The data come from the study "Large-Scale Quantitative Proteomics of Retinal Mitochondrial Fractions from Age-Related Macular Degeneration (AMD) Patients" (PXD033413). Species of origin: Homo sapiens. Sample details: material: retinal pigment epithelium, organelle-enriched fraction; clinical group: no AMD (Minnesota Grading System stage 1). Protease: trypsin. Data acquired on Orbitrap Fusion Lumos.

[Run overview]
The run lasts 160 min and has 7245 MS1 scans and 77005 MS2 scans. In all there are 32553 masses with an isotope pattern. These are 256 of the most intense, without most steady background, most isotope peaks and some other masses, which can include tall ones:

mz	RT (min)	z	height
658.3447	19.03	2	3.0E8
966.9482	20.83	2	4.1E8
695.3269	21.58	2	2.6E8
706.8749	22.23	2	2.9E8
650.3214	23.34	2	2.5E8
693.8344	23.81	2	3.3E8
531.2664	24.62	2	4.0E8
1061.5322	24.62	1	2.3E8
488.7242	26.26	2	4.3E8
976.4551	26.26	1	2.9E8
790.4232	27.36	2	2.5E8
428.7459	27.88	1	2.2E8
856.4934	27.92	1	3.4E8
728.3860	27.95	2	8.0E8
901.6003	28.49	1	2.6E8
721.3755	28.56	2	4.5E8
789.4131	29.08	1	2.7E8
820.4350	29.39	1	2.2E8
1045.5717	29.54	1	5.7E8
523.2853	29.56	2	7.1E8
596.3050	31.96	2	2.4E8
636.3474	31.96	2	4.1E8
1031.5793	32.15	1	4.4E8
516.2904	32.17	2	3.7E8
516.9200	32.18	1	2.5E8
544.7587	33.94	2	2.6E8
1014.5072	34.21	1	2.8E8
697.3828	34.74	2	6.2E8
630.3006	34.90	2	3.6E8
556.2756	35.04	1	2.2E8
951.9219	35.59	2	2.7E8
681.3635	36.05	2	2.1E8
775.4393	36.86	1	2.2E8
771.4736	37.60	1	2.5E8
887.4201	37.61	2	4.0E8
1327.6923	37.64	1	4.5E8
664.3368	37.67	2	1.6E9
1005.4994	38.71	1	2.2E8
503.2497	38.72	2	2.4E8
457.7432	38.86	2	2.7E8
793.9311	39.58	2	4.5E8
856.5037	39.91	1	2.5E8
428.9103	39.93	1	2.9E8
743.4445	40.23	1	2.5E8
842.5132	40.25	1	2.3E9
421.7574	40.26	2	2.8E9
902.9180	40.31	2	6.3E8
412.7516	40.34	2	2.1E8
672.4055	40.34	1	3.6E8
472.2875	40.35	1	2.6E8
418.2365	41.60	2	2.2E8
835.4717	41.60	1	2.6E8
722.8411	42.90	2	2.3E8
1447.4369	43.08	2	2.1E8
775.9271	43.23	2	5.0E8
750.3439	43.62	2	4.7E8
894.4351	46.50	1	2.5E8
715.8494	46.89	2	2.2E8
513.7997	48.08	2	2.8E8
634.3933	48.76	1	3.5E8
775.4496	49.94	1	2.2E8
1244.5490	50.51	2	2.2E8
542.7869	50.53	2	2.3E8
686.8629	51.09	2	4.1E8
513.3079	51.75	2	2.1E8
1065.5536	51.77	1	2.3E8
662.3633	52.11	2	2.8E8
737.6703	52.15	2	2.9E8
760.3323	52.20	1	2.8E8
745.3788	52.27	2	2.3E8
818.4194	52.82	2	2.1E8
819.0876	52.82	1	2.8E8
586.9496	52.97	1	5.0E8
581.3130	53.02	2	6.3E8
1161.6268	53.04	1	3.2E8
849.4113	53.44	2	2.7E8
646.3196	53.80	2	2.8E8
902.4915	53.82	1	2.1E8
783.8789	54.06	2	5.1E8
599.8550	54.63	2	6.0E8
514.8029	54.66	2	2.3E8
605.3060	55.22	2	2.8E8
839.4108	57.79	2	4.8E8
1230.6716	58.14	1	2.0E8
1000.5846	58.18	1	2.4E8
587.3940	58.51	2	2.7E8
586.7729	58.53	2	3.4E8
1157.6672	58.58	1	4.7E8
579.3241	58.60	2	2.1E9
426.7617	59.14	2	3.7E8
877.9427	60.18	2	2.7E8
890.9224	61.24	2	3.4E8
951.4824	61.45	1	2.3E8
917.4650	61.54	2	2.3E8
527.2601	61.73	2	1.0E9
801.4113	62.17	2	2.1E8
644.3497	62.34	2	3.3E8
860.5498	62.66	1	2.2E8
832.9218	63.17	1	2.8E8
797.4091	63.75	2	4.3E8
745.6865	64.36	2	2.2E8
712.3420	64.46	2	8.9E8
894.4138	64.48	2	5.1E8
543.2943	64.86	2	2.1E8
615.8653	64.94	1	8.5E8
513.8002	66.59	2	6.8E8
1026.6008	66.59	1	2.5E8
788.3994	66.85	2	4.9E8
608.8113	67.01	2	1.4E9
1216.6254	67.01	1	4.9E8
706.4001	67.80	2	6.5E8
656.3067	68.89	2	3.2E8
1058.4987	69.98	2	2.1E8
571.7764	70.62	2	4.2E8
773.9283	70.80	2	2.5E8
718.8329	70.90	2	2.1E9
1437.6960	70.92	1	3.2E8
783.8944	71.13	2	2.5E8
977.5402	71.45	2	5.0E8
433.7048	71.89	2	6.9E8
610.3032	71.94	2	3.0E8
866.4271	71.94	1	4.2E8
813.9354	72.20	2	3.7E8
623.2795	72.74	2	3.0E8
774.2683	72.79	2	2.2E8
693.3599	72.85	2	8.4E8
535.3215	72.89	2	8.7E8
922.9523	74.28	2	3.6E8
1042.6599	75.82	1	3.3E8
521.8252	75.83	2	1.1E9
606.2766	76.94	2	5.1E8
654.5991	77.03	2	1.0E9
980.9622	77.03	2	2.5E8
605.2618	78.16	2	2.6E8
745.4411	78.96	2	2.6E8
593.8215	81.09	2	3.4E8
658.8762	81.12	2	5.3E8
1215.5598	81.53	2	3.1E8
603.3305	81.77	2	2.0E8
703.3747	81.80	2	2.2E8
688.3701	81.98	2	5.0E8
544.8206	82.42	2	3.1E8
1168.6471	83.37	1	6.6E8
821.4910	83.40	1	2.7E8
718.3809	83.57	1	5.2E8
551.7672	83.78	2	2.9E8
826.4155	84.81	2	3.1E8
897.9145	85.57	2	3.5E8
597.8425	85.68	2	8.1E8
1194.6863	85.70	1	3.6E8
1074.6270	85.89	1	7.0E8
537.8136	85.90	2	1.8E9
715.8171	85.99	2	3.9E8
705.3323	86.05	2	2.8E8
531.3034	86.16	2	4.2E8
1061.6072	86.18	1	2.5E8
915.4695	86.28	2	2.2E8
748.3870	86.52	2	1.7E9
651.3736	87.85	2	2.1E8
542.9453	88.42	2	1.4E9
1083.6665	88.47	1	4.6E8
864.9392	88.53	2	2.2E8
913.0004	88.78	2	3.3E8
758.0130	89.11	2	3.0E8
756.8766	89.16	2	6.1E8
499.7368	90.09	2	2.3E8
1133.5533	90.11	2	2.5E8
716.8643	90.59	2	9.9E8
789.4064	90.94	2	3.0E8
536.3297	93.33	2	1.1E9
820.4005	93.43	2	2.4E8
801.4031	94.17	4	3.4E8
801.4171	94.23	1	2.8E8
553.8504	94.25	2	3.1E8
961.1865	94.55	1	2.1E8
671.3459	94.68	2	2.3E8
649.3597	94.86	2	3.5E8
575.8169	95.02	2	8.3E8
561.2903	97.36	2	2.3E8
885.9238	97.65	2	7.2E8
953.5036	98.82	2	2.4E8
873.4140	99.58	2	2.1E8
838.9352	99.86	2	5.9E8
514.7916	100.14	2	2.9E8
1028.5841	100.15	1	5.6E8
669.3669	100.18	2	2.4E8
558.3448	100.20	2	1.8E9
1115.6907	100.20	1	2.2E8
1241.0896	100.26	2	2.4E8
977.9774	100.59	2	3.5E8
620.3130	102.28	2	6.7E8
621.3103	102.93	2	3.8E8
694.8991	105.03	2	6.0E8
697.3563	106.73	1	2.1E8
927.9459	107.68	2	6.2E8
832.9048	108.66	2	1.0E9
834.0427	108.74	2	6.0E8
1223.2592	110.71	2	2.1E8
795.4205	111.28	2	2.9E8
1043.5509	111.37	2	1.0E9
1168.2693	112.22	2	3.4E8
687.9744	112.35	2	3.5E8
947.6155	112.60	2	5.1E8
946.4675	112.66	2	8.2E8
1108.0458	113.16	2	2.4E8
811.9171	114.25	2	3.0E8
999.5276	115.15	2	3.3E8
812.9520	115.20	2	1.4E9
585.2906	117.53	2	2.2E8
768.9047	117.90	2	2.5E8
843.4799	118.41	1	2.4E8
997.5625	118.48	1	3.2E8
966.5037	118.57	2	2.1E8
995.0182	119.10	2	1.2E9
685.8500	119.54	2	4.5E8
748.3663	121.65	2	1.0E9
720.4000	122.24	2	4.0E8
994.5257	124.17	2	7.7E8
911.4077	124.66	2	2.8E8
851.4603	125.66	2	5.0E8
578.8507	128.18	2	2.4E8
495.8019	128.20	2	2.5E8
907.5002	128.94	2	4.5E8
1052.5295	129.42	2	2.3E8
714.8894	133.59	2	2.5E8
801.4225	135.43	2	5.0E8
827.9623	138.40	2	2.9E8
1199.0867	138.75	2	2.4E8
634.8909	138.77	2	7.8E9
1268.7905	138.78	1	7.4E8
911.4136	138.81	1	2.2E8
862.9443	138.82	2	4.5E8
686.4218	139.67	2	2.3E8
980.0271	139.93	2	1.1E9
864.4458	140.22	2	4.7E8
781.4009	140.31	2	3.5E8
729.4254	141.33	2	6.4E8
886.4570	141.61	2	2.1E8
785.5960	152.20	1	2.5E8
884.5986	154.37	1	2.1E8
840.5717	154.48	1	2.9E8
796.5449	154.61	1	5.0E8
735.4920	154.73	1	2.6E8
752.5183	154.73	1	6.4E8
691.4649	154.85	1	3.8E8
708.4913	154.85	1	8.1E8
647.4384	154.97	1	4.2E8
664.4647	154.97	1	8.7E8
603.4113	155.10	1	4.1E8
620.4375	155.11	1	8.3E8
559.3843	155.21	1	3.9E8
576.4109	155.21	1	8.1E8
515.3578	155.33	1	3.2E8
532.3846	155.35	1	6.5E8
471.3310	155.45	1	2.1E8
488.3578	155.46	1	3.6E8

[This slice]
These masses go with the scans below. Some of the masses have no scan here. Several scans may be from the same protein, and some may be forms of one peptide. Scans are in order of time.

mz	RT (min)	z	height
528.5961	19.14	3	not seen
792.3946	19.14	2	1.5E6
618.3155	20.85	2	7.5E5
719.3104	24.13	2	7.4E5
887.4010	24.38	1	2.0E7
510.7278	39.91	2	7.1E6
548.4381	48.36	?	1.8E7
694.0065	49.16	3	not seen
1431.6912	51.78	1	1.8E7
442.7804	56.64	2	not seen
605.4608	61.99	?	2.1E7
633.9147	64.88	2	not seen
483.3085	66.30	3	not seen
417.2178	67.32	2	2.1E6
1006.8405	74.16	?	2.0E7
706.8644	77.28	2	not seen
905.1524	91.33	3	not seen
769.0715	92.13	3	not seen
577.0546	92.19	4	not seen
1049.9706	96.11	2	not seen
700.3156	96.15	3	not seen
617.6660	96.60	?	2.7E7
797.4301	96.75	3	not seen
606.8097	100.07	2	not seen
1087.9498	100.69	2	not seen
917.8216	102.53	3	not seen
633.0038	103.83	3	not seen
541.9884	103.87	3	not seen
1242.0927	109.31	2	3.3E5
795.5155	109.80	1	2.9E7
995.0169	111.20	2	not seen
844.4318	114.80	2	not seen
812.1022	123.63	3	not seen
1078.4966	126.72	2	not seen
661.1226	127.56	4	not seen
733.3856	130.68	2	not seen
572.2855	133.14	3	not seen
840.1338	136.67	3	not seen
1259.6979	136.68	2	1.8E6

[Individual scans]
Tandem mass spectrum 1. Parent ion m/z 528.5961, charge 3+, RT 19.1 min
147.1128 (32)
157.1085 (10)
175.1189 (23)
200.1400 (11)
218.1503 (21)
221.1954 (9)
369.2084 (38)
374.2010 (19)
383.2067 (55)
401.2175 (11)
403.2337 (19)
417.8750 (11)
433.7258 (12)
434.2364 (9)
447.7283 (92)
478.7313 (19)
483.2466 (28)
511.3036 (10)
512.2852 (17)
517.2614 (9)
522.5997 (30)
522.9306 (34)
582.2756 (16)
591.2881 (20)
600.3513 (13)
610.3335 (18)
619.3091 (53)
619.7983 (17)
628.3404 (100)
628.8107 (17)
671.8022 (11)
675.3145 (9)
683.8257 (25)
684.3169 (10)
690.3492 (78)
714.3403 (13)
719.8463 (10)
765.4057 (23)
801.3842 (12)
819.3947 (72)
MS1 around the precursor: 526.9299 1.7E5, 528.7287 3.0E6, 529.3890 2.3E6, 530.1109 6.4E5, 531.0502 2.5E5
Fragment assignments:
y1+ +K	147.1128
y2+ +A	218.1503
y4+ +GQ	403.2337
y6+ +SE	619.3091
y7+ +A	690.3492
y8+ +E	819.3947
y9++ +H	478.7313
y14++	714.3403
b6+	628.3404
b7+ +H	765.4057
b7++	383.2067
b8++ +E	447.7283
b9++ +A	483.2466
b11++ +SE	591.2881
b12++ +G	619.7983
b13++ +Q	683.8257
y2-H2O+	200.1400
y8-H2O+	801.3842
b3-H2O++	175.1189
b6-H2O+	610.3335
b7-H2O++	374.2010
b11-H2O++	582.2756
b13-NH3++	675.3145
a6+	600.3513
precursor-H2O+++	522.5997
precursor-NH3+++	522.9306
Match: RPLSSSHEASEGQAK
Certainty: very high
Source protein: Phosphatase and actin regulator 4 (PHACTR4, Q8IZ21)

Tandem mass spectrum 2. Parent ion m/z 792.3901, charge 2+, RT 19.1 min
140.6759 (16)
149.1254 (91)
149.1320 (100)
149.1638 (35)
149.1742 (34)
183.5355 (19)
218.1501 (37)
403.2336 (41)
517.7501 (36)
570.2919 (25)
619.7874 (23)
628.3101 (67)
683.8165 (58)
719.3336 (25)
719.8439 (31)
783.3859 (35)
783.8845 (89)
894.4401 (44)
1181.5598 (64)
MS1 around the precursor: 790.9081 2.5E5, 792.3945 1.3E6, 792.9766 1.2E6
Same neutral mass as scan 1, in a different charge state and at about the same time. Recurring here: scan 1's b12++, b13++, y2+ and y4+.
Fragment assignments:
y2+ +AK	218.1501
y4+ +GQ	403.2336
b8+	894.4401
b11+ +ASE	1181.5598
b12++ +G	619.7874
b13++ +Q	683.8165
b14++ +A	719.3336
b10-H2O++	517.7501
precursor-H2O++	783.3859
precursor-NH3++	783.8845
Match: RPLSSSHEASEGQAK
Certainty: high
Source protein: Phosphatase and actin regulator 4 (PHACTR4, Q8IZ21)

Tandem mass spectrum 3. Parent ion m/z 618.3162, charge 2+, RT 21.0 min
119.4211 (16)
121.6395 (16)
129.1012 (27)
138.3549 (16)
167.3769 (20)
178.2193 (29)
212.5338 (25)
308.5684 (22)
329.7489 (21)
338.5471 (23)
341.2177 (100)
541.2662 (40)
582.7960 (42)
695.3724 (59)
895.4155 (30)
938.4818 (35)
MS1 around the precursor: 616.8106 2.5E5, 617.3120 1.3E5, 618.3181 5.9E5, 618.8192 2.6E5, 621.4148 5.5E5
Fragment assignments:
y3+ +PPK	341.2177
y6+ +PEQ	695.3724
y8+ +KD	938.4818
y10++ +PE	582.7960
b5+	541.2662
b8+ +PEQ	895.4155
y1-H2O+	129.1012
Match: APEKDPEQPPK
Certainty: high
Source protein: Sorting nexin-19 (SNX19, Q92543)

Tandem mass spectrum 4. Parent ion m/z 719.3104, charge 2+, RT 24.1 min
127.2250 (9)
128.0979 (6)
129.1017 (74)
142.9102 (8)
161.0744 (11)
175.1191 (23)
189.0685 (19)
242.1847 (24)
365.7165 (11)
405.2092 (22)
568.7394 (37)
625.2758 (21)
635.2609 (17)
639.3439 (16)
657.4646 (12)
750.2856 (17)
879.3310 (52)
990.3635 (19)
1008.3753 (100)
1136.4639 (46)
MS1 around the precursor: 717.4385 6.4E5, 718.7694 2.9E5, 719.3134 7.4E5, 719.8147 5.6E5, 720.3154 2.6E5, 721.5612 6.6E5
Fragment assignments:
y1+ +R	175.1191
y3+ +TE	405.2092
y5+ +DD	635.2609
y6+ +D	750.2856
y7+ +E	879.3310
y8+ +E	1008.3753
y9+ +K	1136.4639
y9++	568.7394
y10++ +L	625.2758
b2+ +GM	189.0685
y8-H2O+	990.3635
a2+	161.0744
LK internal	242.1847
Match: GMLKEEDDDTER
Certainty: very high
Source protein: Protein canopy homolog 4 (CNPY4, Q8N129)

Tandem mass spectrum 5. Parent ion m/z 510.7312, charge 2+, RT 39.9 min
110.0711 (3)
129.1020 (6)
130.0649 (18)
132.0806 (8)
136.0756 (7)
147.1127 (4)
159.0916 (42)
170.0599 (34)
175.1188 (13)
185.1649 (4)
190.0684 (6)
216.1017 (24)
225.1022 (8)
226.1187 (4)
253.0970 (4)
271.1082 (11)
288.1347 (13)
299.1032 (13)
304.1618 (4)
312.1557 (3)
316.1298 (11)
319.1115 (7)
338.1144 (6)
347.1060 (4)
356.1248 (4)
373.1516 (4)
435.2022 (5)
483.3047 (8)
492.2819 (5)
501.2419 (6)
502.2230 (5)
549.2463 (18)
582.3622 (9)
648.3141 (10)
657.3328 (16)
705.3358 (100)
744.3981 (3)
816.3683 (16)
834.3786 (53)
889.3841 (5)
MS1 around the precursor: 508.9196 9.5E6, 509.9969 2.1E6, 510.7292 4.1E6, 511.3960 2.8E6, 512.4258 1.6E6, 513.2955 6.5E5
Fragment assignments:
y1+ +R	175.1188
y2+ +E	304.1618
y3+ +M	435.2022
y4+ +N	549.2463
y5+ +V	648.3141
y6+ +G	705.3358
y7+ +E	834.3786
b2+ +WE	316.1298
b3+ +G	373.1516
y7-H2O+	816.3683
a2+	288.1347
precursor-NH3++	502.2230
immonium W	159.0916
Match: WEGVNMER
Certainty: very high
Source protein: Electron transfer flavoprotein-ubiquinone oxidoreductase, mitochondrial (ETFDH, Q16134)

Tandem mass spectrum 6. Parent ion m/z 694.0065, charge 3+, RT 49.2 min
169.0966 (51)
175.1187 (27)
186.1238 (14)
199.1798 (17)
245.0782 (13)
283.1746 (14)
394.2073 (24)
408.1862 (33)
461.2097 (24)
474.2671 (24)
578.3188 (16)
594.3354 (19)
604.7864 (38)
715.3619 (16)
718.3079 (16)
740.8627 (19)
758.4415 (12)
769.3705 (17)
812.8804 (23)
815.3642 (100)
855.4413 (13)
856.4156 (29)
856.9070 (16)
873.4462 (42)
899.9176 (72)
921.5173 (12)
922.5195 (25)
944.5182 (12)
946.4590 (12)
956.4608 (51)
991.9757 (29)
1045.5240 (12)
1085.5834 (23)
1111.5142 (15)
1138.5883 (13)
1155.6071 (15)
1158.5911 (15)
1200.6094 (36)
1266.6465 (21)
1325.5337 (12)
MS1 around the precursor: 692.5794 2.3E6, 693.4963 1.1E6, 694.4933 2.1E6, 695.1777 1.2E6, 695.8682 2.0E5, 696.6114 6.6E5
Fragment assignments:
y1+ +R	175.1187
y4+ +EGL	474.2671
y13++	740.8627
y14++ +G	769.3705
y15++ +S	812.8804
y16++ +S	856.4156
y17++ +S	899.9176
y18++ +I	956.4608
y19++ +A	991.9757
b2+ +PA	169.0966
Match: PAISSSGPAGSYRPYDEGLR
Certainty: high
Source protein: Lysosomal alpha-glucosidase (GAA, P10253)

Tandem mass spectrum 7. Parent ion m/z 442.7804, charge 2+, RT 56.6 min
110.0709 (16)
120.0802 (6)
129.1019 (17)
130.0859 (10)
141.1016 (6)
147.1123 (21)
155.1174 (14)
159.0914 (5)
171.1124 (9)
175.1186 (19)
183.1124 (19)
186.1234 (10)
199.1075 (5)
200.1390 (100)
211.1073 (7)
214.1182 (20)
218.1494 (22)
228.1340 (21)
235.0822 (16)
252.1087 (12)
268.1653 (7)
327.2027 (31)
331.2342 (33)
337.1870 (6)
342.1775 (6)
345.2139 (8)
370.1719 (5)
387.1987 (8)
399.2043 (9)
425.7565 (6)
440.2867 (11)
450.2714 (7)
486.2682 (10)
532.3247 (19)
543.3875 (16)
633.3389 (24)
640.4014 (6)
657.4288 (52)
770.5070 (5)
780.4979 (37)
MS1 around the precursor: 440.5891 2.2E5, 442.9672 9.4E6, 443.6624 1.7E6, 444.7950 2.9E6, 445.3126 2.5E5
Fragment assignments:
y1+ +K	147.1123
y2+ +A	218.1494
y3+ +L	331.2342
y5+ +VI	543.3875
y6+ +N	657.4288
y7+ +L	770.5070
b2+ +NL	228.1340
b3+ +N	342.1775
y1-H2O+	129.1019
y1-NH3+	130.0859
y6-NH3+	640.4014
b2-NH3+	211.1073
a2+	200.1390
NV-CO internal	186.1234
NV internal	214.1182
LNV internal	327.2027
LNVI internal	440.2867
Match: NLNVILAK
Certainty: very high
Source protein: Alpha-2-macroglobulin receptor-associated protein (LRPAP1, P30533)

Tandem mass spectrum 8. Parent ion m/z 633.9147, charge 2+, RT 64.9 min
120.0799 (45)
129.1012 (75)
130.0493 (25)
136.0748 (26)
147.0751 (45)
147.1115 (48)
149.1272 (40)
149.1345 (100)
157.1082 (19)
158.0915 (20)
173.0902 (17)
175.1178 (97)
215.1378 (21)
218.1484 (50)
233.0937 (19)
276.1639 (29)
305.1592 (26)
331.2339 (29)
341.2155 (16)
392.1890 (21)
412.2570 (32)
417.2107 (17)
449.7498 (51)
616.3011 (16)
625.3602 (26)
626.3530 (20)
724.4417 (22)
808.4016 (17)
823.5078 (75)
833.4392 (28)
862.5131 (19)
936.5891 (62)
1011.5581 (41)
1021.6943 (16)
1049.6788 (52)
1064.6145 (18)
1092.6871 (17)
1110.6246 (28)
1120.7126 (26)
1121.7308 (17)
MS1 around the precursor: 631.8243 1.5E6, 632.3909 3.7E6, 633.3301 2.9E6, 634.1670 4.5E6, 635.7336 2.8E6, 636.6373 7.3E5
Against scan 7, the neutral mass is about 382.27 Da heavier. The peaks in common include scan 7's y1+, y2+ and y3+. Shifted by that mass: scan 7's b3+ to 724.4417 (b6+ here).
Fragment assignments:
y1+ +K	147.1115
y2+ +A	218.1484
y3+ +L	331.2339
b6+	724.4417
b7+ +V	823.5078
b7++	412.2570
b8+ +I	936.5891
b9+ +L	1049.6788
b10+ +A	1120.7126
y1-H2O+	129.1012
Match: LIRNLNVILAK
Certainty: very high
Source protein: Alpha-2-macroglobulin receptor-associated protein (LRPAP1, P30533)

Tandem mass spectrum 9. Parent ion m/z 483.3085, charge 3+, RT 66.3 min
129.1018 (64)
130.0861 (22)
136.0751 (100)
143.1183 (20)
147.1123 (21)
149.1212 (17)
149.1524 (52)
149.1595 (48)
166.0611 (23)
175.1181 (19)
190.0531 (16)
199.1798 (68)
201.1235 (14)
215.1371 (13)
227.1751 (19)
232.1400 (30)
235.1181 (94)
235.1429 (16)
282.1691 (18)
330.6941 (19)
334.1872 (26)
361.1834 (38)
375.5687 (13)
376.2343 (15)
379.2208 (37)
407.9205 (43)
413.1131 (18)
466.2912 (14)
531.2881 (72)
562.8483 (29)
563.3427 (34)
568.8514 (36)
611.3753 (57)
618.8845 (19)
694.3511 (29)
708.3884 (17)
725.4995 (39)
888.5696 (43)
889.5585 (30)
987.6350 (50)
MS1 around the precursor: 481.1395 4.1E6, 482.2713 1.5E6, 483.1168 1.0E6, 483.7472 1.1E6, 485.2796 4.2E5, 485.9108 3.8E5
Fragment assignments:
y1+ +K	147.1123
y6+	725.4995
y7+ +Y	888.5696
y8+ +V	987.6350
y9++ +H	562.8483
y9+++	375.5687
y10++ +P	611.3753
y10+++	407.9205
b2+ +IL	227.1751
y1-H2O+	129.1018
y1-NH3+	130.0861
a2+	199.1798
PHV internal	334.1872
immonium Y	136.0751
Match: ILPHVYPIRLVK
Certainty: very high
Source protein: Long-chain fatty acid transport protein 1 (SLC27A1, Q6PCB7)

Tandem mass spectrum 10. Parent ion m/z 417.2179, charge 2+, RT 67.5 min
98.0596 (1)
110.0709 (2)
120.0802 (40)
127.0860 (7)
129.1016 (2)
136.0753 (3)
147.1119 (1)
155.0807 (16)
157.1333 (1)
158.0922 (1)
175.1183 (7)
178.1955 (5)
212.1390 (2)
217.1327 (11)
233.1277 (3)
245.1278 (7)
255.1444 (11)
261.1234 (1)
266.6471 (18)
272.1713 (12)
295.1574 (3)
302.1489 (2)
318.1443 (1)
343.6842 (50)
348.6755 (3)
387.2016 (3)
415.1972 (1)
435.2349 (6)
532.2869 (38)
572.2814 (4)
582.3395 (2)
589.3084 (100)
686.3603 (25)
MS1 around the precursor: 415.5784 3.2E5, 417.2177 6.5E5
Fragment assignments:
y1+ +R	175.1183
y2+ +P	272.1713
y3+ +Y	435.2349
y4+ +P	532.2869
y4++	266.6471
y5+ +G	589.3084
y5++	295.1574
y6+ +P	686.3603
y6++	343.6842
b2+ +FP	245.1278
b3+ +G	302.1489
y1-NH3+	158.0922
y2-NH3+	255.1444
y5-NH3+	572.2814
a2+	217.1327
PG-CO internal	127.0860
PG internal	155.0807
PY-CO internal	233.1277
PY internal	261.1234
GPY internal	318.1443
PGPY internal	415.1972
immonium F	120.0802
immonium Y	136.0753
Match: FPGPYPR
Certainty: very high
Source protein: NADH dehydrogenase [ubiquinone] 1 beta subcomplex subunit 8, mitochondrial (NDUFB8, O95169)

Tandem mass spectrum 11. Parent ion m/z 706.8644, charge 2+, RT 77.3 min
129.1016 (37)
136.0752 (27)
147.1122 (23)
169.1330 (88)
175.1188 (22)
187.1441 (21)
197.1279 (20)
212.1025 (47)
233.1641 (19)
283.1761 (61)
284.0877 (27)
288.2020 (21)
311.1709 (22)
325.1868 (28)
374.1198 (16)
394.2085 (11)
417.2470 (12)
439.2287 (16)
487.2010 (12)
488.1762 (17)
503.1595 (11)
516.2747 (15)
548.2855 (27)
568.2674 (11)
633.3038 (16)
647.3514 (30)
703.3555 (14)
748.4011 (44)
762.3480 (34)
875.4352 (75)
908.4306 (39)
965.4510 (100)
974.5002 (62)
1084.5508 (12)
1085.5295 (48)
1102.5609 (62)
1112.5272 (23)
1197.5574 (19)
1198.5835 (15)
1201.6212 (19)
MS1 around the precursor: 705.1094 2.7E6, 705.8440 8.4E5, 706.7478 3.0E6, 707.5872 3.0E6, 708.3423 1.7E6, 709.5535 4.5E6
Fragment assignments:
y1+ +K	147.1122
y5+	633.3038
y6+ +E	762.3480
y7+ +L	875.4352
y8+ +V	974.5002
y9+ +Q	1102.5609
y10+ +V	1201.6212
b3+ +GGP	212.1025
b4+ +V	311.1709
b5+ +Q	439.2287
y1-H2O+	129.1016
y9-H2O+	1084.5508
y9-NH3+	1085.5295
a4+	283.1761
PVQ internal	325.1868
EDE internal	374.1198
LEDE internal	487.2010
EDEE internal	503.1595
Match: GGPVQVLEDEELK
Certainty: very high
Source protein: Methanethiol oxidase (SELENBP1, Q13228)

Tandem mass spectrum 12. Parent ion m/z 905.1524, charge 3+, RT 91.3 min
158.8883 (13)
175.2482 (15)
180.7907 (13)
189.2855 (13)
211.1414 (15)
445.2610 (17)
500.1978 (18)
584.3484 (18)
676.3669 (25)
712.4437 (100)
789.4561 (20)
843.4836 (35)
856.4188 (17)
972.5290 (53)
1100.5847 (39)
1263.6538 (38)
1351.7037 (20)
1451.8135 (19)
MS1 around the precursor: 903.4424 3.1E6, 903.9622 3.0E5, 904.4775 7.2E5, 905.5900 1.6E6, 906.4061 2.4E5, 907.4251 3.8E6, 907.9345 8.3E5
Fragment assignments:
y6+	712.4437
y7+ +M	843.4836
y8+ +E	972.5290
y9+ +Q	1100.5847
y10+ +Y	1263.6538
y14++	856.4188
b8++	445.2610
b12++	676.3669
Match: KPKPNPNLLFSDVYQEMPAQLRK
Certainty: high
Source protein: 2-oxoisovalerate dehydrogenase subunit alpha, mitochondrial (BCKDHA, P12694)

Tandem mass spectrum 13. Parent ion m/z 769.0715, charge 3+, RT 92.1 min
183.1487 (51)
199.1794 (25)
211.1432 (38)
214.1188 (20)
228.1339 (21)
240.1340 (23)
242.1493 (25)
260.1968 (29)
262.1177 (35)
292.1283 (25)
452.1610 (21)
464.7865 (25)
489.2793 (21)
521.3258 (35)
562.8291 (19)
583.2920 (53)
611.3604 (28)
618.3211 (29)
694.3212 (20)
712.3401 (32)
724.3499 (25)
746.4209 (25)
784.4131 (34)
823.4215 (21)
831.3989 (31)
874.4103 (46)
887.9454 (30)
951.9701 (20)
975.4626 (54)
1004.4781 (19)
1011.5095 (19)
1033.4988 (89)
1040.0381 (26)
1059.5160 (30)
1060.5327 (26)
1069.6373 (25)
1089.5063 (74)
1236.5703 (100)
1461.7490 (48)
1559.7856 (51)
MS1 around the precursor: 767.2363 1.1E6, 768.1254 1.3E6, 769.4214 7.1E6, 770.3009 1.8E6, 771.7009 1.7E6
Fragment assignments:
y2+ +LK	260.1968
y4+ +C(cam)Y	583.2920
y6+ +YQ	874.4103
y7+ +T	975.4626
y8+ +N	1089.5063
y9+ +F	1236.5703
y12+ +PLI	1559.7856
b4+	489.2793
b5+ +E	618.3211
b6+ +K	746.4209
b9+ +PLI	1069.6373
y5-NH3+	694.3212
YQC(cam) internal	452.1610
Match: KFNVEKPLIFNTYQC(cam)YLK
Certainty: very high
Source protein: Proline dehydrogenase 1, mitochondrial (PRODH, O43272)

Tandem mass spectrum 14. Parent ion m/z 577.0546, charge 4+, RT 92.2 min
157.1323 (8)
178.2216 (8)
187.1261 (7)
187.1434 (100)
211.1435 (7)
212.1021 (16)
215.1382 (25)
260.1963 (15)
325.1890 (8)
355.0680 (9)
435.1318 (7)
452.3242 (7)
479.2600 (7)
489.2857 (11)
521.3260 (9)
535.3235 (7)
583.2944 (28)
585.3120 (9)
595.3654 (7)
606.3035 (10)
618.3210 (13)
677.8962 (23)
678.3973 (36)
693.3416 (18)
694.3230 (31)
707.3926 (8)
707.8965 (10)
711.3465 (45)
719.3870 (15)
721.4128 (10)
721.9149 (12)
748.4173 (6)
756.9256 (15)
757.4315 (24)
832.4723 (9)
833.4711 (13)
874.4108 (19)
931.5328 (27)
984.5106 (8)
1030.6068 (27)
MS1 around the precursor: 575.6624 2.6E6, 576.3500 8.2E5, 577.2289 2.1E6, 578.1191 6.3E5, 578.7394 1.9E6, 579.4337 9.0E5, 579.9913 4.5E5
The same neutral mass as scan 13, in a different charge state and at about the same time. Shared peaks include that scan's b4+, b5+, y2+, y4+ and y6+.
Fragment assignments:
y2+ +LK	260.1963
y4+ +C(cam)Y	583.2944
y5+ +Q	711.3465
y6+ +Y	874.4108
y14+++	606.3035
b4+	489.2857
b5+ +E	618.3210
b9++	535.3235
y5-NH3+	694.3230
b12-H2O++	707.3926
b12-NH3++	707.8965
KPLI internal	452.3242
Match: KFNVEKPLIFNTYQC(cam)YLK
Certainty: high
Source protein: Proline dehydrogenase 1, mitochondrial (PRODH, O43272)
Further peaks fit a co-eluting peptide: TLASPNIVVILC(cam)GNKK [z=3] - b2+ 215.1382, y6+ 719.3870, y7+ 832.4723, y8+ 931.5328, y9+ 1030.6068

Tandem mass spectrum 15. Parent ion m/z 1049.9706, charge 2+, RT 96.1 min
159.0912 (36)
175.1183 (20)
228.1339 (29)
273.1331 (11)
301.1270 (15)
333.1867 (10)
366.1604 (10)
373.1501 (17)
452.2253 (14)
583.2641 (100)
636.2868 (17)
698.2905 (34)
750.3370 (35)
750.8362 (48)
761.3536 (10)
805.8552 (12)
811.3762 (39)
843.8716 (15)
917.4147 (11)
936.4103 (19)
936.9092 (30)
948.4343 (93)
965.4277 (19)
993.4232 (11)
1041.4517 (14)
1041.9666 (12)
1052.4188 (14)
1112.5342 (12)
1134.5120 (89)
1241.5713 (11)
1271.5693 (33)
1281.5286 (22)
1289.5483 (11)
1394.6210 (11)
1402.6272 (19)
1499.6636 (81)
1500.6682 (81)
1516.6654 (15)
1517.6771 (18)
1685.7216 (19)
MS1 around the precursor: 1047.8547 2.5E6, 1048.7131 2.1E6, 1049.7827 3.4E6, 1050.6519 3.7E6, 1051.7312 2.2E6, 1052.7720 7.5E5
Fragment assignments:
y1+ +R	175.1183
y3+ +YN	452.2253
y4+ +M	583.2641
y5+ +D	698.2905
y6+ +L	811.3762
y7+ +H	948.4343
y8+ +W	1134.5120
y9+ +H	1271.5693
y9++	636.2868
y11+ +PM	1499.6636
y11++	750.3370
y13+ +GE	1685.7216
y14++ +W	936.4103
y15++ +N	993.4232
b2+ +LN	228.1339
b8+	965.4277
b12+	1516.6654
y12-H2O++	805.8552
precursor-NH3++	1041.4517
NW-CO internal	273.1331
NW internal	301.1270
PMH internal	366.1604
WGE internal	373.1501
immonium W	159.0912
y11++ isotope	750.8362
y14++ isotope	936.9092
y11+ isotope	1500.6682
b12+ isotope	1517.6771
Match: LNWGEPMHWHLDMYNR
Certainty: very high
Source protein: NADH dehydrogenase [ubiquinone] 1 beta subcomplex subunit 8, mitochondrial (NDUFB8, O95169)

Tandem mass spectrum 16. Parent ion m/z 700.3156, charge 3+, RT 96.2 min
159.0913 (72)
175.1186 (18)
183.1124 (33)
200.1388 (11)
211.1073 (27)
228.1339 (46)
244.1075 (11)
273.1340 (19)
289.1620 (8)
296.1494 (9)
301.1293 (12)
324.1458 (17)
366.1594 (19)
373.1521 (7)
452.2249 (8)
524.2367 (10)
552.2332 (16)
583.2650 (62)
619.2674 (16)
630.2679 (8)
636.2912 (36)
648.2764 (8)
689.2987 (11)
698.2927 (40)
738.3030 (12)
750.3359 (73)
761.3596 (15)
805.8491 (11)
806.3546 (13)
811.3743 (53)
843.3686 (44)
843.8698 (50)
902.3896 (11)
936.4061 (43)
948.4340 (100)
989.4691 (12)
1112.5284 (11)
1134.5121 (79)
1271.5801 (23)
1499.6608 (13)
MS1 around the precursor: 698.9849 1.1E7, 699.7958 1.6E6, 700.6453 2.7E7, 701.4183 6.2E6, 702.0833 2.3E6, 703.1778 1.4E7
The same neutral mass as scan 15, in a different charge state and at about the same time. Shared peaks include scan 15's y6+, y7+, y8+, y9+, y9++, y11+, y11++ and y14++.
Fragment assignments:
y1+ +R	175.1186
y2+ +N	289.1620
y3+ +Y	452.2249
y4+ +M	583.2650
y5+ +D	698.2927
y6+ +L	811.3743
y7+ +H	948.4340
y8+ +W	1134.5121
y9+ +H	1271.5801
y9++	636.2912
y11+ +PM	1499.6608
y11++	750.3359
y13++ +GE	843.3686
y14++ +W	936.4061
b2+ +LN	228.1339
y12-H2O++	805.8491
b2-NH3+	211.1073
a2+	200.1388
WG internal	244.1075
NW-CO internal	273.1340
HW-CO internal	296.1494
NW internal	301.1293
HW internal	324.1458
PMH internal	366.1594
WGE internal	373.1521
PMHWH internal	689.2987
immonium W	159.0913
y12-H2O++ isotope	806.3546
y13++ isotope	843.8698
Match: LNWGEPMHWHLDMYNR
Certainty: very high
Source protein: NADH dehydrogenase [ubiquinone] 1 beta subcomplex subunit 8, mitochondrial (NDUFB8, O95169)

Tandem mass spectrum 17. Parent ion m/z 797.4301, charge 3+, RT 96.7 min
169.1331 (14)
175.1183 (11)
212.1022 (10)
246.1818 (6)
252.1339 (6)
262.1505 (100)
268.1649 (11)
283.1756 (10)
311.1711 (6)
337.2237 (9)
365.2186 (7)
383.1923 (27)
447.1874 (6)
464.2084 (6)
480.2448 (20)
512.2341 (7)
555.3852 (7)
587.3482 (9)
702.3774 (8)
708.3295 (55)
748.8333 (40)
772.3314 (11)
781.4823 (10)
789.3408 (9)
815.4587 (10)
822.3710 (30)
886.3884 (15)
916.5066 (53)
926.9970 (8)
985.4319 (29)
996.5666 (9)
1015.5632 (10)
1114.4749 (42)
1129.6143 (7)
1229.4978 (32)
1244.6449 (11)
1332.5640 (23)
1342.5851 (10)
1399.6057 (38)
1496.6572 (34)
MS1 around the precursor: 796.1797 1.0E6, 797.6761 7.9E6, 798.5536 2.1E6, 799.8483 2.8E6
Fragment assignments:
y2+ +VK	246.1818
y5+ +PLV	555.3852
y7+ +PE	781.4823
y9+ +SQ	996.5666
y16++	926.9970
b3+ +GGP	212.1022
b4+ +V	311.1711
y20-H2O++	1129.6143
a4+	283.1756
Match: GGPVQVLEDEELKSQPEPLVVK
Certainty: high
Source protein: Methanethiol oxidase (SELENBP1, Q13228)
Further peaks fit a co-eluting peptide: DAYDNVTLDVELAR [z=2] - y1+ 175.1183, y5+ 587.3482, y6+ 702.3774, y7+ 815.4587, y8+ 916.5066, y11+ 1244.6449

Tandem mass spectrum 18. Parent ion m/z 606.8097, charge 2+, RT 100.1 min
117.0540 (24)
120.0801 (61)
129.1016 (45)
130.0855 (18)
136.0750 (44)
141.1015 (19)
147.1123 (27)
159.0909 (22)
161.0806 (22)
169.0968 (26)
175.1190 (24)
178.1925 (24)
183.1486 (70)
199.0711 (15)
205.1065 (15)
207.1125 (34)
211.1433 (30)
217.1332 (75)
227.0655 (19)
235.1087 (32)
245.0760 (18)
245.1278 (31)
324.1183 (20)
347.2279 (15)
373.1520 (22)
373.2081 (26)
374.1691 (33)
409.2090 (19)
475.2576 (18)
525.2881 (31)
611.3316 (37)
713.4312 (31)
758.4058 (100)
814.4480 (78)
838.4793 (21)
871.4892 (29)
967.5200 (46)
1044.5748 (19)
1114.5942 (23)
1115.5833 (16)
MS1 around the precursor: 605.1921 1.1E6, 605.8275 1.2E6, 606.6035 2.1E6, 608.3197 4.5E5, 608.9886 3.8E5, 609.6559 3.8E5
Fragment assignments:
y1+ +K	147.1123
y3+ +LS	347.2279
y5+ +TY	611.3316
y6+ +F	758.4058
y7+ +I	871.4892
b2+ +ED	245.0760
y1-H2O+	129.1016
y1-NH3+	130.0855
b2-H2O+	227.0655
b3-H2O+	324.1183
immonium F	120.0801
immonium Y	136.0750
Match: EDPIFTYLSK
Certainty: very high
Source protein: Tetratricopeptide repeat protein 17 (TTC17, Q96AE7)

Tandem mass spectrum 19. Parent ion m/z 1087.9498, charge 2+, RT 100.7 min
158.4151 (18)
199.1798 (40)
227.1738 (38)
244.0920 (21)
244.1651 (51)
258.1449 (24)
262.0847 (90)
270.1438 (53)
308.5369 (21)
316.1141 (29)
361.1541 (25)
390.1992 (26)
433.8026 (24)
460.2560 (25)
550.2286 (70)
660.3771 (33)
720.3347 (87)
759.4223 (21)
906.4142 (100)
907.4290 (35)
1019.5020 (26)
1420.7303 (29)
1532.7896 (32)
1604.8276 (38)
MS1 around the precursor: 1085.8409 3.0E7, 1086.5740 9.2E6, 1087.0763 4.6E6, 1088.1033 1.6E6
Fragment assignments: nothing assigned
Match: no reliable match

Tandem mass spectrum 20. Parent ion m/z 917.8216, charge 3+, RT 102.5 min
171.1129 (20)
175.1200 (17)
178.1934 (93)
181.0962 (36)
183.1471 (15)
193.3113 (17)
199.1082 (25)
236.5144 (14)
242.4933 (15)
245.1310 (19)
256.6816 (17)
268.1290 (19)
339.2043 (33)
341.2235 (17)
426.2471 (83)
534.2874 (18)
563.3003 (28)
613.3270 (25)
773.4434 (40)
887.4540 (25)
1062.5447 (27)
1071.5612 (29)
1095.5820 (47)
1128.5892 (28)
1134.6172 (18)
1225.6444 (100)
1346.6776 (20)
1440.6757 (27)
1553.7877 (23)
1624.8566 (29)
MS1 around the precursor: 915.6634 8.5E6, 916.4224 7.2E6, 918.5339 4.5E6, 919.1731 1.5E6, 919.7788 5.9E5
Fragment assignments:
y1+ +R	175.1200
y4+ +PGP	426.2471
y5+ +H	563.3003
y7+ +PL	773.4434
y10+ +PSN	1071.5612
y11+ +G	1128.5892
y12+ +P	1225.6444
y12++	613.3270
y16+	1624.8566
y22++	1095.5820
VA internal	171.1129
PT-H2O internal	181.0962
PT internal	199.1082
PLQ internal	339.2043
Match: LSPTYPLQAGVALTNPGPSNPLHPGPR
Certainty: high
Source protein: Isoform 2 of C-terminal-binding protein 2 (CTBP2, P56545-2)

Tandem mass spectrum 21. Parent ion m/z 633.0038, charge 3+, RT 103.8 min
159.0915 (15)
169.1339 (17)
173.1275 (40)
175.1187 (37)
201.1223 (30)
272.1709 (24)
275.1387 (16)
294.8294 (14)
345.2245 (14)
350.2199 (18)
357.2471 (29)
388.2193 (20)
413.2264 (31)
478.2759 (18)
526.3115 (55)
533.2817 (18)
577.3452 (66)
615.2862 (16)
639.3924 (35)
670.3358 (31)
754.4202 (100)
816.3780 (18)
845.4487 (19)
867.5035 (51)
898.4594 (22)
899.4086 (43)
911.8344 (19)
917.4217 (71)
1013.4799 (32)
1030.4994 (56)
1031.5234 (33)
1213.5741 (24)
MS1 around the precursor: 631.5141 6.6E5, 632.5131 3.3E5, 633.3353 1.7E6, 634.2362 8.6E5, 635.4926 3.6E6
Fragment assignments:
y1+ +R	175.1187
y3+ +TH	413.2264
y4+ +I	526.3115
y5+ +I	639.3924
y6+ +D	754.4202
y7+ +I	867.5035
b8+	816.3780
b9+ +T	917.4217
b10+ +I	1030.4994
b9-H2O+	899.4086
b10-NH3+	1013.4799
Match: KGLGTDEDTIIDIITHR
Certainty: very high
Source protein: Annexin A6 (ANXA6, P08133)

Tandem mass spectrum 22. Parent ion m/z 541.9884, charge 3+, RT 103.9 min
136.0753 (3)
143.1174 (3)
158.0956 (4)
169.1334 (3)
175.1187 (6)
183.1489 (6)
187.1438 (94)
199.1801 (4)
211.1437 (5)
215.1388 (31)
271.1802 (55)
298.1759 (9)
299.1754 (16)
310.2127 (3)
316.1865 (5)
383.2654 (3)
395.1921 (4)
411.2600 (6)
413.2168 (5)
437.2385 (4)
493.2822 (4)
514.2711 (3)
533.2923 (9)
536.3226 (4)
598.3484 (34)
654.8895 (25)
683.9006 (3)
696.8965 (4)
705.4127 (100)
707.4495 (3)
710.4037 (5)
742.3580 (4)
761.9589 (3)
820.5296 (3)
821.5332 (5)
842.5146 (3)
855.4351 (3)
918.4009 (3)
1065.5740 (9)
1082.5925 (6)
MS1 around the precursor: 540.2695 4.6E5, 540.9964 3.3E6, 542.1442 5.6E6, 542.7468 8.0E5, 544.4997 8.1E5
Fragment assignments:
y1+ +R	175.1187
y8++	493.2822
y10++ +LP	598.3484
y11++ +L	654.8895
y12++ +T	705.4127
y13++ +L	761.9589
b2+ +TL	215.1388
b3+ +T	316.1865
y6-NH3+	742.3580
y7-NH3+	855.4351
y9-NH3+	1065.5740
y9-NH3++	533.2923
y12-NH3++	696.8965
b3-H2O+	298.1759
b4-H2O+	411.2600
a2+	187.1438
LP-CO internal	183.1489
LP internal	211.1437
LANN internal	413.2168
Match: TLTLLPLLANNRER
Certainty: very high
Source protein: S-arrestin (SAG, P10523)

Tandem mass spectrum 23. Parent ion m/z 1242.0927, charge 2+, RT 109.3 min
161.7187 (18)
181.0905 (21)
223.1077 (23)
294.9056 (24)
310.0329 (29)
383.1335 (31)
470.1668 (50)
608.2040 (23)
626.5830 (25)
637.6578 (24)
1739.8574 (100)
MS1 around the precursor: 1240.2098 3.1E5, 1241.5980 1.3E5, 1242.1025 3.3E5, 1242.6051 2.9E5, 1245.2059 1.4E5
Fragment assignments:
y16+	1739.8574
Match: EVM(ox)DPREAAQAIFASMARAM(ox)QK
Certainty: very low
Alternative assignments: EVM(ox)DPREAAQAIFASM(ox)ARAMQK, very low; EVMDPREAAQAIFASM(ox)ARAM(ox)QK, very low
Too few site-determining ions to place the modification firmly.
Source protein: Vang-like protein 2 (VANGL2, Q9ULK5), if the peptide is right

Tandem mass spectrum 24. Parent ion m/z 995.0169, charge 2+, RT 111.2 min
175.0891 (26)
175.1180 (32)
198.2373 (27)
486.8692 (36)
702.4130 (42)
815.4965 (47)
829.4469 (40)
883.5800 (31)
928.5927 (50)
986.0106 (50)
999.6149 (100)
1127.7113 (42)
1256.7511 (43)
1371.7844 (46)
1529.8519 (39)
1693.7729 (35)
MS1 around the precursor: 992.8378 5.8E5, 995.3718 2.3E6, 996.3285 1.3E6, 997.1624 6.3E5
Fragment assignments:
y1+ +R	175.1180
y6+	702.4130
y7+ +I	815.4965
y8+ +L	928.5927
y9+ +A	999.6149
y10+ +K	1127.7113
y11+ +E	1256.7511
y12+ +D	1371.7844
y14+ +GT	1529.8519
y16++ +GA	829.4469
a2+	175.0891
precursor-H2O++	986.0106
Match: AMEGAGTDEKALIEILATR
Certainty: very high
Source protein: Annexin A6 (ANXA6, P08133)

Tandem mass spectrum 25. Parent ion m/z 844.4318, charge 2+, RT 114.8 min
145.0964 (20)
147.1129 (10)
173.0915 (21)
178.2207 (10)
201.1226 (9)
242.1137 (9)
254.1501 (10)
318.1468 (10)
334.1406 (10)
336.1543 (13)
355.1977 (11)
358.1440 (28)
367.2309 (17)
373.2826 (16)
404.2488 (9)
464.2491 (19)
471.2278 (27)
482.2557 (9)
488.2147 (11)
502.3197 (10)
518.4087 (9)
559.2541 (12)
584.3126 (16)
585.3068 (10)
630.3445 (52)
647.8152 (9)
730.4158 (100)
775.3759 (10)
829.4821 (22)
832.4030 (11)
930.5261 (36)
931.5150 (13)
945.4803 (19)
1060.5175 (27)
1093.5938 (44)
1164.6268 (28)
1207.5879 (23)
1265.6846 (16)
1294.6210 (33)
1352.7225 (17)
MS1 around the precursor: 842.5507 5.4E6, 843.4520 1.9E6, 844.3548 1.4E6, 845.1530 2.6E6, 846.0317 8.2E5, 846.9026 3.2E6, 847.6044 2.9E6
Fragment assignments:
y1+ +K	147.1129
y3+ +LL	373.2826
y4+ +E	502.3197
y6+ +PM	730.4158
y7+ +V	829.4821
y8+ +T	930.5261
y9+ +Y	1093.5938
y10+ +A	1164.6268
y11+ +T	1265.6846
y12+ +S	1352.7225
b2+ +TA	173.0915
b3+ +Y	336.1543
b3-H2O+	318.1468
a2+	145.0964
TV internal	201.1226
PME internal	358.1440
PMEL internal	471.2278
PMELL internal	584.3126
Match: TAYSTAYTVPMELLK
Certainty: very high
Source protein: Isoform 2 of C-terminal-binding protein 2 (CTBP2, P56545-2)

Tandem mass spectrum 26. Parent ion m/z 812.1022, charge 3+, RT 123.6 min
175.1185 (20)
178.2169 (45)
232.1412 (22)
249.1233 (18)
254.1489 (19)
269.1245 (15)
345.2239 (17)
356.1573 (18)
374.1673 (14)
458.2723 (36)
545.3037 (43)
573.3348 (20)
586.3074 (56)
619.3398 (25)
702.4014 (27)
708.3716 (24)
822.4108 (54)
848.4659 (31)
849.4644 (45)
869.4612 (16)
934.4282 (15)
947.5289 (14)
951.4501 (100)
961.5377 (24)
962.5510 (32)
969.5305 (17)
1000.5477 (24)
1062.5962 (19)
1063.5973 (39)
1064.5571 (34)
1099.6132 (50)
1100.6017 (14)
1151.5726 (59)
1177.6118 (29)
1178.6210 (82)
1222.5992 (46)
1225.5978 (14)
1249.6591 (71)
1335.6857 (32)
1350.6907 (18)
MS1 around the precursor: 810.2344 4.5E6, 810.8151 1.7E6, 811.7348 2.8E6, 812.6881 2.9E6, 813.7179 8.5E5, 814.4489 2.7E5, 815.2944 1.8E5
Fragment assignments:
y1+ +R	175.1185
y4+ +PVS	458.2723
y5+ +S	545.3037
y6+ +Y	708.3716
y7+ +N	822.4108
y8+ +E	951.4501
y10+ +SL	1151.5726
y11+ +A	1222.5992
y12+ +I	1335.6857
b5+	619.3398
b9+	1000.5477
b10+ +V	1099.6132
y8-NH3+	934.4282
b8-H2O+	869.4612
a2+	249.1233
PNG internal	269.1245
Match: EFTKLPNGLVIASLENYSPVSR
Certainty: very high
Source protein: Cytochrome b-c1 complex subunit 2, mitochondrial (UQCRC2, P22695)

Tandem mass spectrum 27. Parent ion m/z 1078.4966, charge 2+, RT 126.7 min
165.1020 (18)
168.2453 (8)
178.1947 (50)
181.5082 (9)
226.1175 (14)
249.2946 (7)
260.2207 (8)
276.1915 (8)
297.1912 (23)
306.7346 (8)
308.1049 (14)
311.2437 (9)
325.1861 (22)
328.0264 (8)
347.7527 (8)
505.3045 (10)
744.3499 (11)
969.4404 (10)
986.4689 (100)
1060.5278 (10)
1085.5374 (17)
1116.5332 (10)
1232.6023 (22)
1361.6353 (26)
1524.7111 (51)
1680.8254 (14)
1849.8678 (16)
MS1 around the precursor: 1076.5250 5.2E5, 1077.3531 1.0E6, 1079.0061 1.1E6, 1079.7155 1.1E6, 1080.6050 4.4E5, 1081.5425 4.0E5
Fragment assignments:
y9+	986.4689
y10+ +V	1085.5374
y11+ +F	1232.6023
y12+ +E	1361.6353
y13+ +Y	1524.7111
y15+ +GV	1680.8254
b2+ +FC(cam)	308.1049
y9-NH3+	969.4404
PAG internal	226.1175
PAGV internal	325.1861
Match: FC(cam)PAGVYEFVPVEQGD(-h2o)GFR
Certainty: very low
Alternative assignments: FC(cam)PAGVYEFVPVE(-h2o)QGDGFR, very low
Too few site-determining ions to place the modification firmly.
Source protein: Electron transfer flavoprotein-ubiquinone oxidoreductase, mitochondrial (ETFDH, Q16134), if the peptide is right

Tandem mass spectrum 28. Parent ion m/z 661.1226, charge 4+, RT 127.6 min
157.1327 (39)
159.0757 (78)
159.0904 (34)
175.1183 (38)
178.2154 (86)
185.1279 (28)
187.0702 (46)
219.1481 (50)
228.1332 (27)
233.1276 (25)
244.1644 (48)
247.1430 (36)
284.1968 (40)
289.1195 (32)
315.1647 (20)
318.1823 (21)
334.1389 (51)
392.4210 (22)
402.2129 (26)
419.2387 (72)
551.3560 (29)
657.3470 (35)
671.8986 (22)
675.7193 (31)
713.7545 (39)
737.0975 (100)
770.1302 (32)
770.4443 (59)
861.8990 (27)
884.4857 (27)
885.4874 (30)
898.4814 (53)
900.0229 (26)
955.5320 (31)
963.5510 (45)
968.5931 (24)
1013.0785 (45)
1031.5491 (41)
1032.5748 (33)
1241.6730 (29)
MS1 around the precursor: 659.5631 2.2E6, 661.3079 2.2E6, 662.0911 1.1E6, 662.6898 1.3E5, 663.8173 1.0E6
Fragment assignments:
y4+	551.3560
y7+ +FAD	884.4857
y8+ +F	1031.5491
y10+ +PL	1241.6730
y16++	963.5510
y17++ +V	1013.0785
y17+++	675.7193
y19+++ +AI	737.0975
y20+++ +V	770.1302
b2+ +DA	187.0702
b3+ +F	334.1389
a2+	159.0757
VAI internal	284.1968
VQS internal	315.1647
AFV internal	318.1823
y7+ isotope	885.4874
Match: DAFVAIVQSVKNKPLFFADKLYK
Certainty: high
Source protein: Annexin A6 (ANXA6, P08133)

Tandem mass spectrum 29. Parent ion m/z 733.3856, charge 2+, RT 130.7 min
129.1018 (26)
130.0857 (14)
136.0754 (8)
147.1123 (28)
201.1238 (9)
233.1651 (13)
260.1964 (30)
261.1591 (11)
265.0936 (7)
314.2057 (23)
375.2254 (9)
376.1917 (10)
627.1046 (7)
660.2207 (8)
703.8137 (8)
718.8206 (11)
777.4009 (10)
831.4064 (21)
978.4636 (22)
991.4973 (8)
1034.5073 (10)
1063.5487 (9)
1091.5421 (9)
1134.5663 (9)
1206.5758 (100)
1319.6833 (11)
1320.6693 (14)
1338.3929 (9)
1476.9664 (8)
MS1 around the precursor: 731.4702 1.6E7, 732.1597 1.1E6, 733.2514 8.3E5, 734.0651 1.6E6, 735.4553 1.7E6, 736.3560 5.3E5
Fragment assignments:
y1+ +K	147.1123
y2+ +L	260.1964
y3+ +D	375.2254
b7+	831.4064
b8+ +F	978.4636
b9+ +L	1091.5421
b10+ +D	1206.5758
b11+ +L	1319.6833
y1-H2O+	129.1018
y1-NH3+	130.0857
a9+	1063.5487
LF-CO internal	233.1651
LF internal	261.1591
Match: (pyro)-QTSDRLFFLDLK
Certainty: high
Source protein: Long-chain fatty acid transport protein 1 (SLC27A1, Q6PCB7)

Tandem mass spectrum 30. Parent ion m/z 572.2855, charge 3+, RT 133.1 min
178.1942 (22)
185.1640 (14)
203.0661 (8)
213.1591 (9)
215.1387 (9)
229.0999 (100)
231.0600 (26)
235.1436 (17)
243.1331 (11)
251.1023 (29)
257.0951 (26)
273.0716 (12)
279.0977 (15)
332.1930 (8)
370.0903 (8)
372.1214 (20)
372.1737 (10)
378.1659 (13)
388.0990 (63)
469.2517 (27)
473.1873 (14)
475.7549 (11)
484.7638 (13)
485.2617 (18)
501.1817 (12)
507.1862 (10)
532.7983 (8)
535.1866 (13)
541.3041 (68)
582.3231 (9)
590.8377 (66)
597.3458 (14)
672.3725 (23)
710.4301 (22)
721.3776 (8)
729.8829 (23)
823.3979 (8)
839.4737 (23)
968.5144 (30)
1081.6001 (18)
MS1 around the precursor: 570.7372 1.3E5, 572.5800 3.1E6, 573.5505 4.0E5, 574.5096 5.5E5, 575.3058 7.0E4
Fragment assignments:
y3+ +NAK	332.1930
y4+ +H	469.2517
y5+ +K	597.3458
y6+ +L	710.4301
y7+ +E	839.4737
y8+ +E	968.5144
y8++	484.7638
y9+ +L	1081.6001
y9++	541.3041
y10++ +V	590.8377
y11++ +Y	672.3725
y12++ +D	729.8829
b2+ +C(pyrocam)L	257.0951
b3+ +D	372.1214
b4+ +Y	535.1866
y8-H2O++	475.7549
y10-NH3++	582.3231
a2+	229.0999
VL-CO internal	185.1640
VL internal	213.1591
LE-CO internal	215.1387
LE internal	243.1331
DY-CO internal	251.1023
DY internal	279.0977
LEE internal	372.1737
DYV internal	378.1659
LEEL internal	485.2617
Match: C(pyrocam)LDYVLEELKHNAK
Certainty: moderate
Source protein: Proline dehydrogenase 1, mitochondrial (PRODH, O43272), if the peptide is right

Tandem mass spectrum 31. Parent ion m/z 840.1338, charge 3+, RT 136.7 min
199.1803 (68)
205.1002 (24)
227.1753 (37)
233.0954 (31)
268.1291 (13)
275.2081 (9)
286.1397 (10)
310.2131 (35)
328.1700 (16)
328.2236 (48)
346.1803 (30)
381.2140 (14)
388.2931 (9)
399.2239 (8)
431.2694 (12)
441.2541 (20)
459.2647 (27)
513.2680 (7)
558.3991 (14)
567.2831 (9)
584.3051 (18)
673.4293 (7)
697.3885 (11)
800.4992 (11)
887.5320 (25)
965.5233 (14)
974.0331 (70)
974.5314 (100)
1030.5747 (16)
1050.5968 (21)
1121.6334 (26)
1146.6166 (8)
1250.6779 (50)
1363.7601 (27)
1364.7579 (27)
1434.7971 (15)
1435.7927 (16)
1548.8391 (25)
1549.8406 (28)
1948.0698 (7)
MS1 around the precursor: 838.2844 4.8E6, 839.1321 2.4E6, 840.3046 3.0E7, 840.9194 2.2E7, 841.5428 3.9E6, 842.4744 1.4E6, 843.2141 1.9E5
Fragment assignments:
y2+ +KK	275.2081
y3+ +L	388.2931
y5+ +GI	558.3991
y8+ +GAN	800.4992
y9+ +S	887.5320
y10+ +Y	1050.5968
y11+ +A	1121.6334
y12+ +E	1250.6779
y13+ +I	1363.7601
y14+ +A	1434.7971
y15+ +N	1548.8391
y19++	974.0331
y20++ +L	1030.5747
y22++ +TM	1146.6166
b2+ +II	227.1753
b3+ +T	328.2236
b4+ +M	459.2647
y19-NH3++	965.5233
b3-H2O+	310.2131
b4-H2O+	441.2541
a2+	199.1803
a4+	431.2694
TM-CO internal	205.1002
TM internal	233.0954
PTS-H2O internal	268.1291
PTS internal	286.1397
ITM-H2O internal	328.1700
ITM internal	346.1803
LPTS internal	399.2239
PTSIN internal	513.2680
PTSINA internal	584.3051
y19++ isotope	974.5314
y13+ isotope	1364.7579
y14+ isotope	1435.7927
y15+ isotope	1549.8406
Match: IITMLPTSINAIEAYSGANGILKK
Certainty: very high
Source protein: 3-hydroxyisobutyrate dehydrogenase, mitochondrial (HIBADH, P31937)

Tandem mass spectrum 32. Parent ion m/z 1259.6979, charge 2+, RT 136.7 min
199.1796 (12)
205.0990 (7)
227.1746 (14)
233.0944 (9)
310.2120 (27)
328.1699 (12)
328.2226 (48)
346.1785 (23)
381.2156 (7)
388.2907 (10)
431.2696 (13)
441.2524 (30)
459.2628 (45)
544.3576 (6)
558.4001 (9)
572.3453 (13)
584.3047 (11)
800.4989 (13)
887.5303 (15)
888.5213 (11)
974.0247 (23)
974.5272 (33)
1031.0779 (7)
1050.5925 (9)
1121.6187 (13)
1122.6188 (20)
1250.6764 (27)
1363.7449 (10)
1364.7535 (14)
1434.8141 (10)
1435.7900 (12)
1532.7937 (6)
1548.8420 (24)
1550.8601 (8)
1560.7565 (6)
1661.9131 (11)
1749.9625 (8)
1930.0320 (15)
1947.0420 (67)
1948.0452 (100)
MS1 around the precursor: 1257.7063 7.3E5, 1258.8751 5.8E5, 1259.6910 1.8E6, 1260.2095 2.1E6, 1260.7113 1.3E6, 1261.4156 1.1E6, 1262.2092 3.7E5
Same neutral mass as scan 31, in a different charge state and at about the same time. The peaks in common include that scan's y9+, y10+, y11+, y12+, y13+, y14+, y15+ and y19++.
Fragment assignments:
y3+ +LKK	388.2907
y5+ +GI	558.4001
y8+ +GAN	800.4989
y9+ +S	887.5303
y10+ +Y	1050.5925
y11+ +A	1121.6187
y12+ +E	1250.6764
y13+ +I	1363.7449
y14+ +A	1434.8141
y15+ +N	1548.8420
y16+ +I	1661.9131
y19+ +PTS	1947.0420
y19++	974.0247
b2+ +II	227.1746
b3+ +T	328.2226
b4+ +M	459.2628
b5+ +L	572.3453
y19-NH3+	1930.0320
b3-H2O+	310.2120
b4-H2O+	441.2524
a2+	199.1796
a4+	431.2696
TM-CO internal	205.0990
TM internal	233.0944
ITM-H2O internal	328.1699
ITM internal	346.1785
PTSINA internal	584.3047
y19++ isotope	974.5272
y13+ isotope	1364.7535
y19+ isotope	1948.0452
Match: IITMLPTSINAIEAYSGANGILKK
Certainty: very high
Source protein: 3-hydroxyisobutyrate dehydrogenase, mitochondrial (HIBADH, P31937)

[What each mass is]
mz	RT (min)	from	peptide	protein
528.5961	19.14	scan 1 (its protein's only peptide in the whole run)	RPLSSSHEASEGQAK	PHACTR4 (rests on one peptide)
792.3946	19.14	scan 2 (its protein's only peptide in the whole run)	RPLSSSHEASEGQAK	PHACTR4 (rests on one peptide)
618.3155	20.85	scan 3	APEKDPEQPPK	SNX19
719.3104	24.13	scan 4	GMLKEEDDDTER	CNPY4
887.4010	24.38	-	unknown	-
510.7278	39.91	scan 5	WEGVNMER	ETFDH
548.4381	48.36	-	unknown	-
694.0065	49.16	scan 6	PAISSSGPAGSYRPYDEGLR	GAA
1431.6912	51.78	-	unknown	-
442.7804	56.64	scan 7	NLNVILAK	LRPAP1
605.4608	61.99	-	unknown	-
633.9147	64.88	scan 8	LIRNLNVILAK	LRPAP1
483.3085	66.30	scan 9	ILPHVYPIRLVK	SLC27A1
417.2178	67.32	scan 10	FPGPYPR	NDUFB8
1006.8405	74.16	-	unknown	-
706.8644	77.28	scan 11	GGPVQVLEDEELK	SELENBP1
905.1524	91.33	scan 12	KPKPNPNLLFSDVYQEMPAQLRK	BCKDHA
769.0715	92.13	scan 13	KFNVEKPLIFNTYQC(cam)YLK	PRODH
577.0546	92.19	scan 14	KFNVEKPLIFNTYQC(cam)YLK	PRODH
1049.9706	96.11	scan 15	LNWGEPMHWHLDMYNR	NDUFB8
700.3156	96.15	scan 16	LNWGEPMHWHLDMYNR	NDUFB8
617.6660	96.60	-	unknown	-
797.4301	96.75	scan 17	GGPVQVLEDEELKSQPEPLVVK	SELENBP1
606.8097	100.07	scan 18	EDPIFTYLSK	TTC17
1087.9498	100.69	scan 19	unknown	-
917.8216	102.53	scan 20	LSPTYPLQAGVALTNPGPSNPLHPGPR	CTBP2
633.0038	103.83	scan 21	KGLGTDEDTIIDIITHR	ANXA6
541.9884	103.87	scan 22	TLTLLPLLANNRER	SAG
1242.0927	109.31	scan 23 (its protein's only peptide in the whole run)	EVM(ox)DPREAAQAIFASMARAM(ox)QK (only a guess)	VANGL2, if the peptide is right (rests on one peptide)
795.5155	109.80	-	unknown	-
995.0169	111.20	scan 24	AMEGAGTDEKALIEILATR	ANXA6
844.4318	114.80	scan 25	TAYSTAYTVPMELLK	CTBP2
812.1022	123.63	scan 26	EFTKLPNGLVIASLENYSPVSR	UQCRC2
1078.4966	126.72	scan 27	FC(cam)PAGVYEFVPVEQGD(-h2o)GFR (only a guess)	ETFDH, if the peptide is right
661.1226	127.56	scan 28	DAFVAIVQSVKNKPLFFADKLYK	ANXA6
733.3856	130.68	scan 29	(pyro)-QTSDRLFFLDLK	SLC27A1
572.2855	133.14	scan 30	C(pyrocam)LDYVLEELKHNAK (uncertain)	PRODH, if the peptide is right
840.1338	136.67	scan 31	IITMLPTSINAIEAYSGANGILKK	HIBADH
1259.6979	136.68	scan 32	IITMLPTSINAIEAYSGANGILKK	HIBADH

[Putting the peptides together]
- Scans 7 and 8: 2 peptides of Alpha-2-macroglobulin receptor-associated protein (LRPAP1, P30533). These scans cover residues 111-121 of its 357 residues.
- Scans 9 and 29: 2 peptides of Long-chain fatty acid transport protein 1 (SLC27A1, Q6PCB7). These scans cover residues 412-423 and 613-624 of its 646 residues.
- Scans 10, 15 and 16: 2 peptides of NADH dehydrogenase [ubiquinone] 1 beta subcomplex subunit 8, mitochondrial (NDUFB8, O95169). These scans cover residues 37-43 and 99-114 of its 186 residues.
- Scans 11 and 17: 2 peptides of Methanethiol oxidase (SELENBP1, Q13228). These scans cover residues 358-379 of its 472 residues.
- Scans 20 and 25: 2 peptides of Isoform 2 of C-terminal-binding protein 2 (CTBP2, P56545-2). These scans cover residues 451-492 of its 985 residues.
- Scans 21, 24 and 28: 3 peptides of Annexin A6 (ANXA6, P08133). These scans cover residues 377-393, 447-465 and 588-610 of its 673 residues.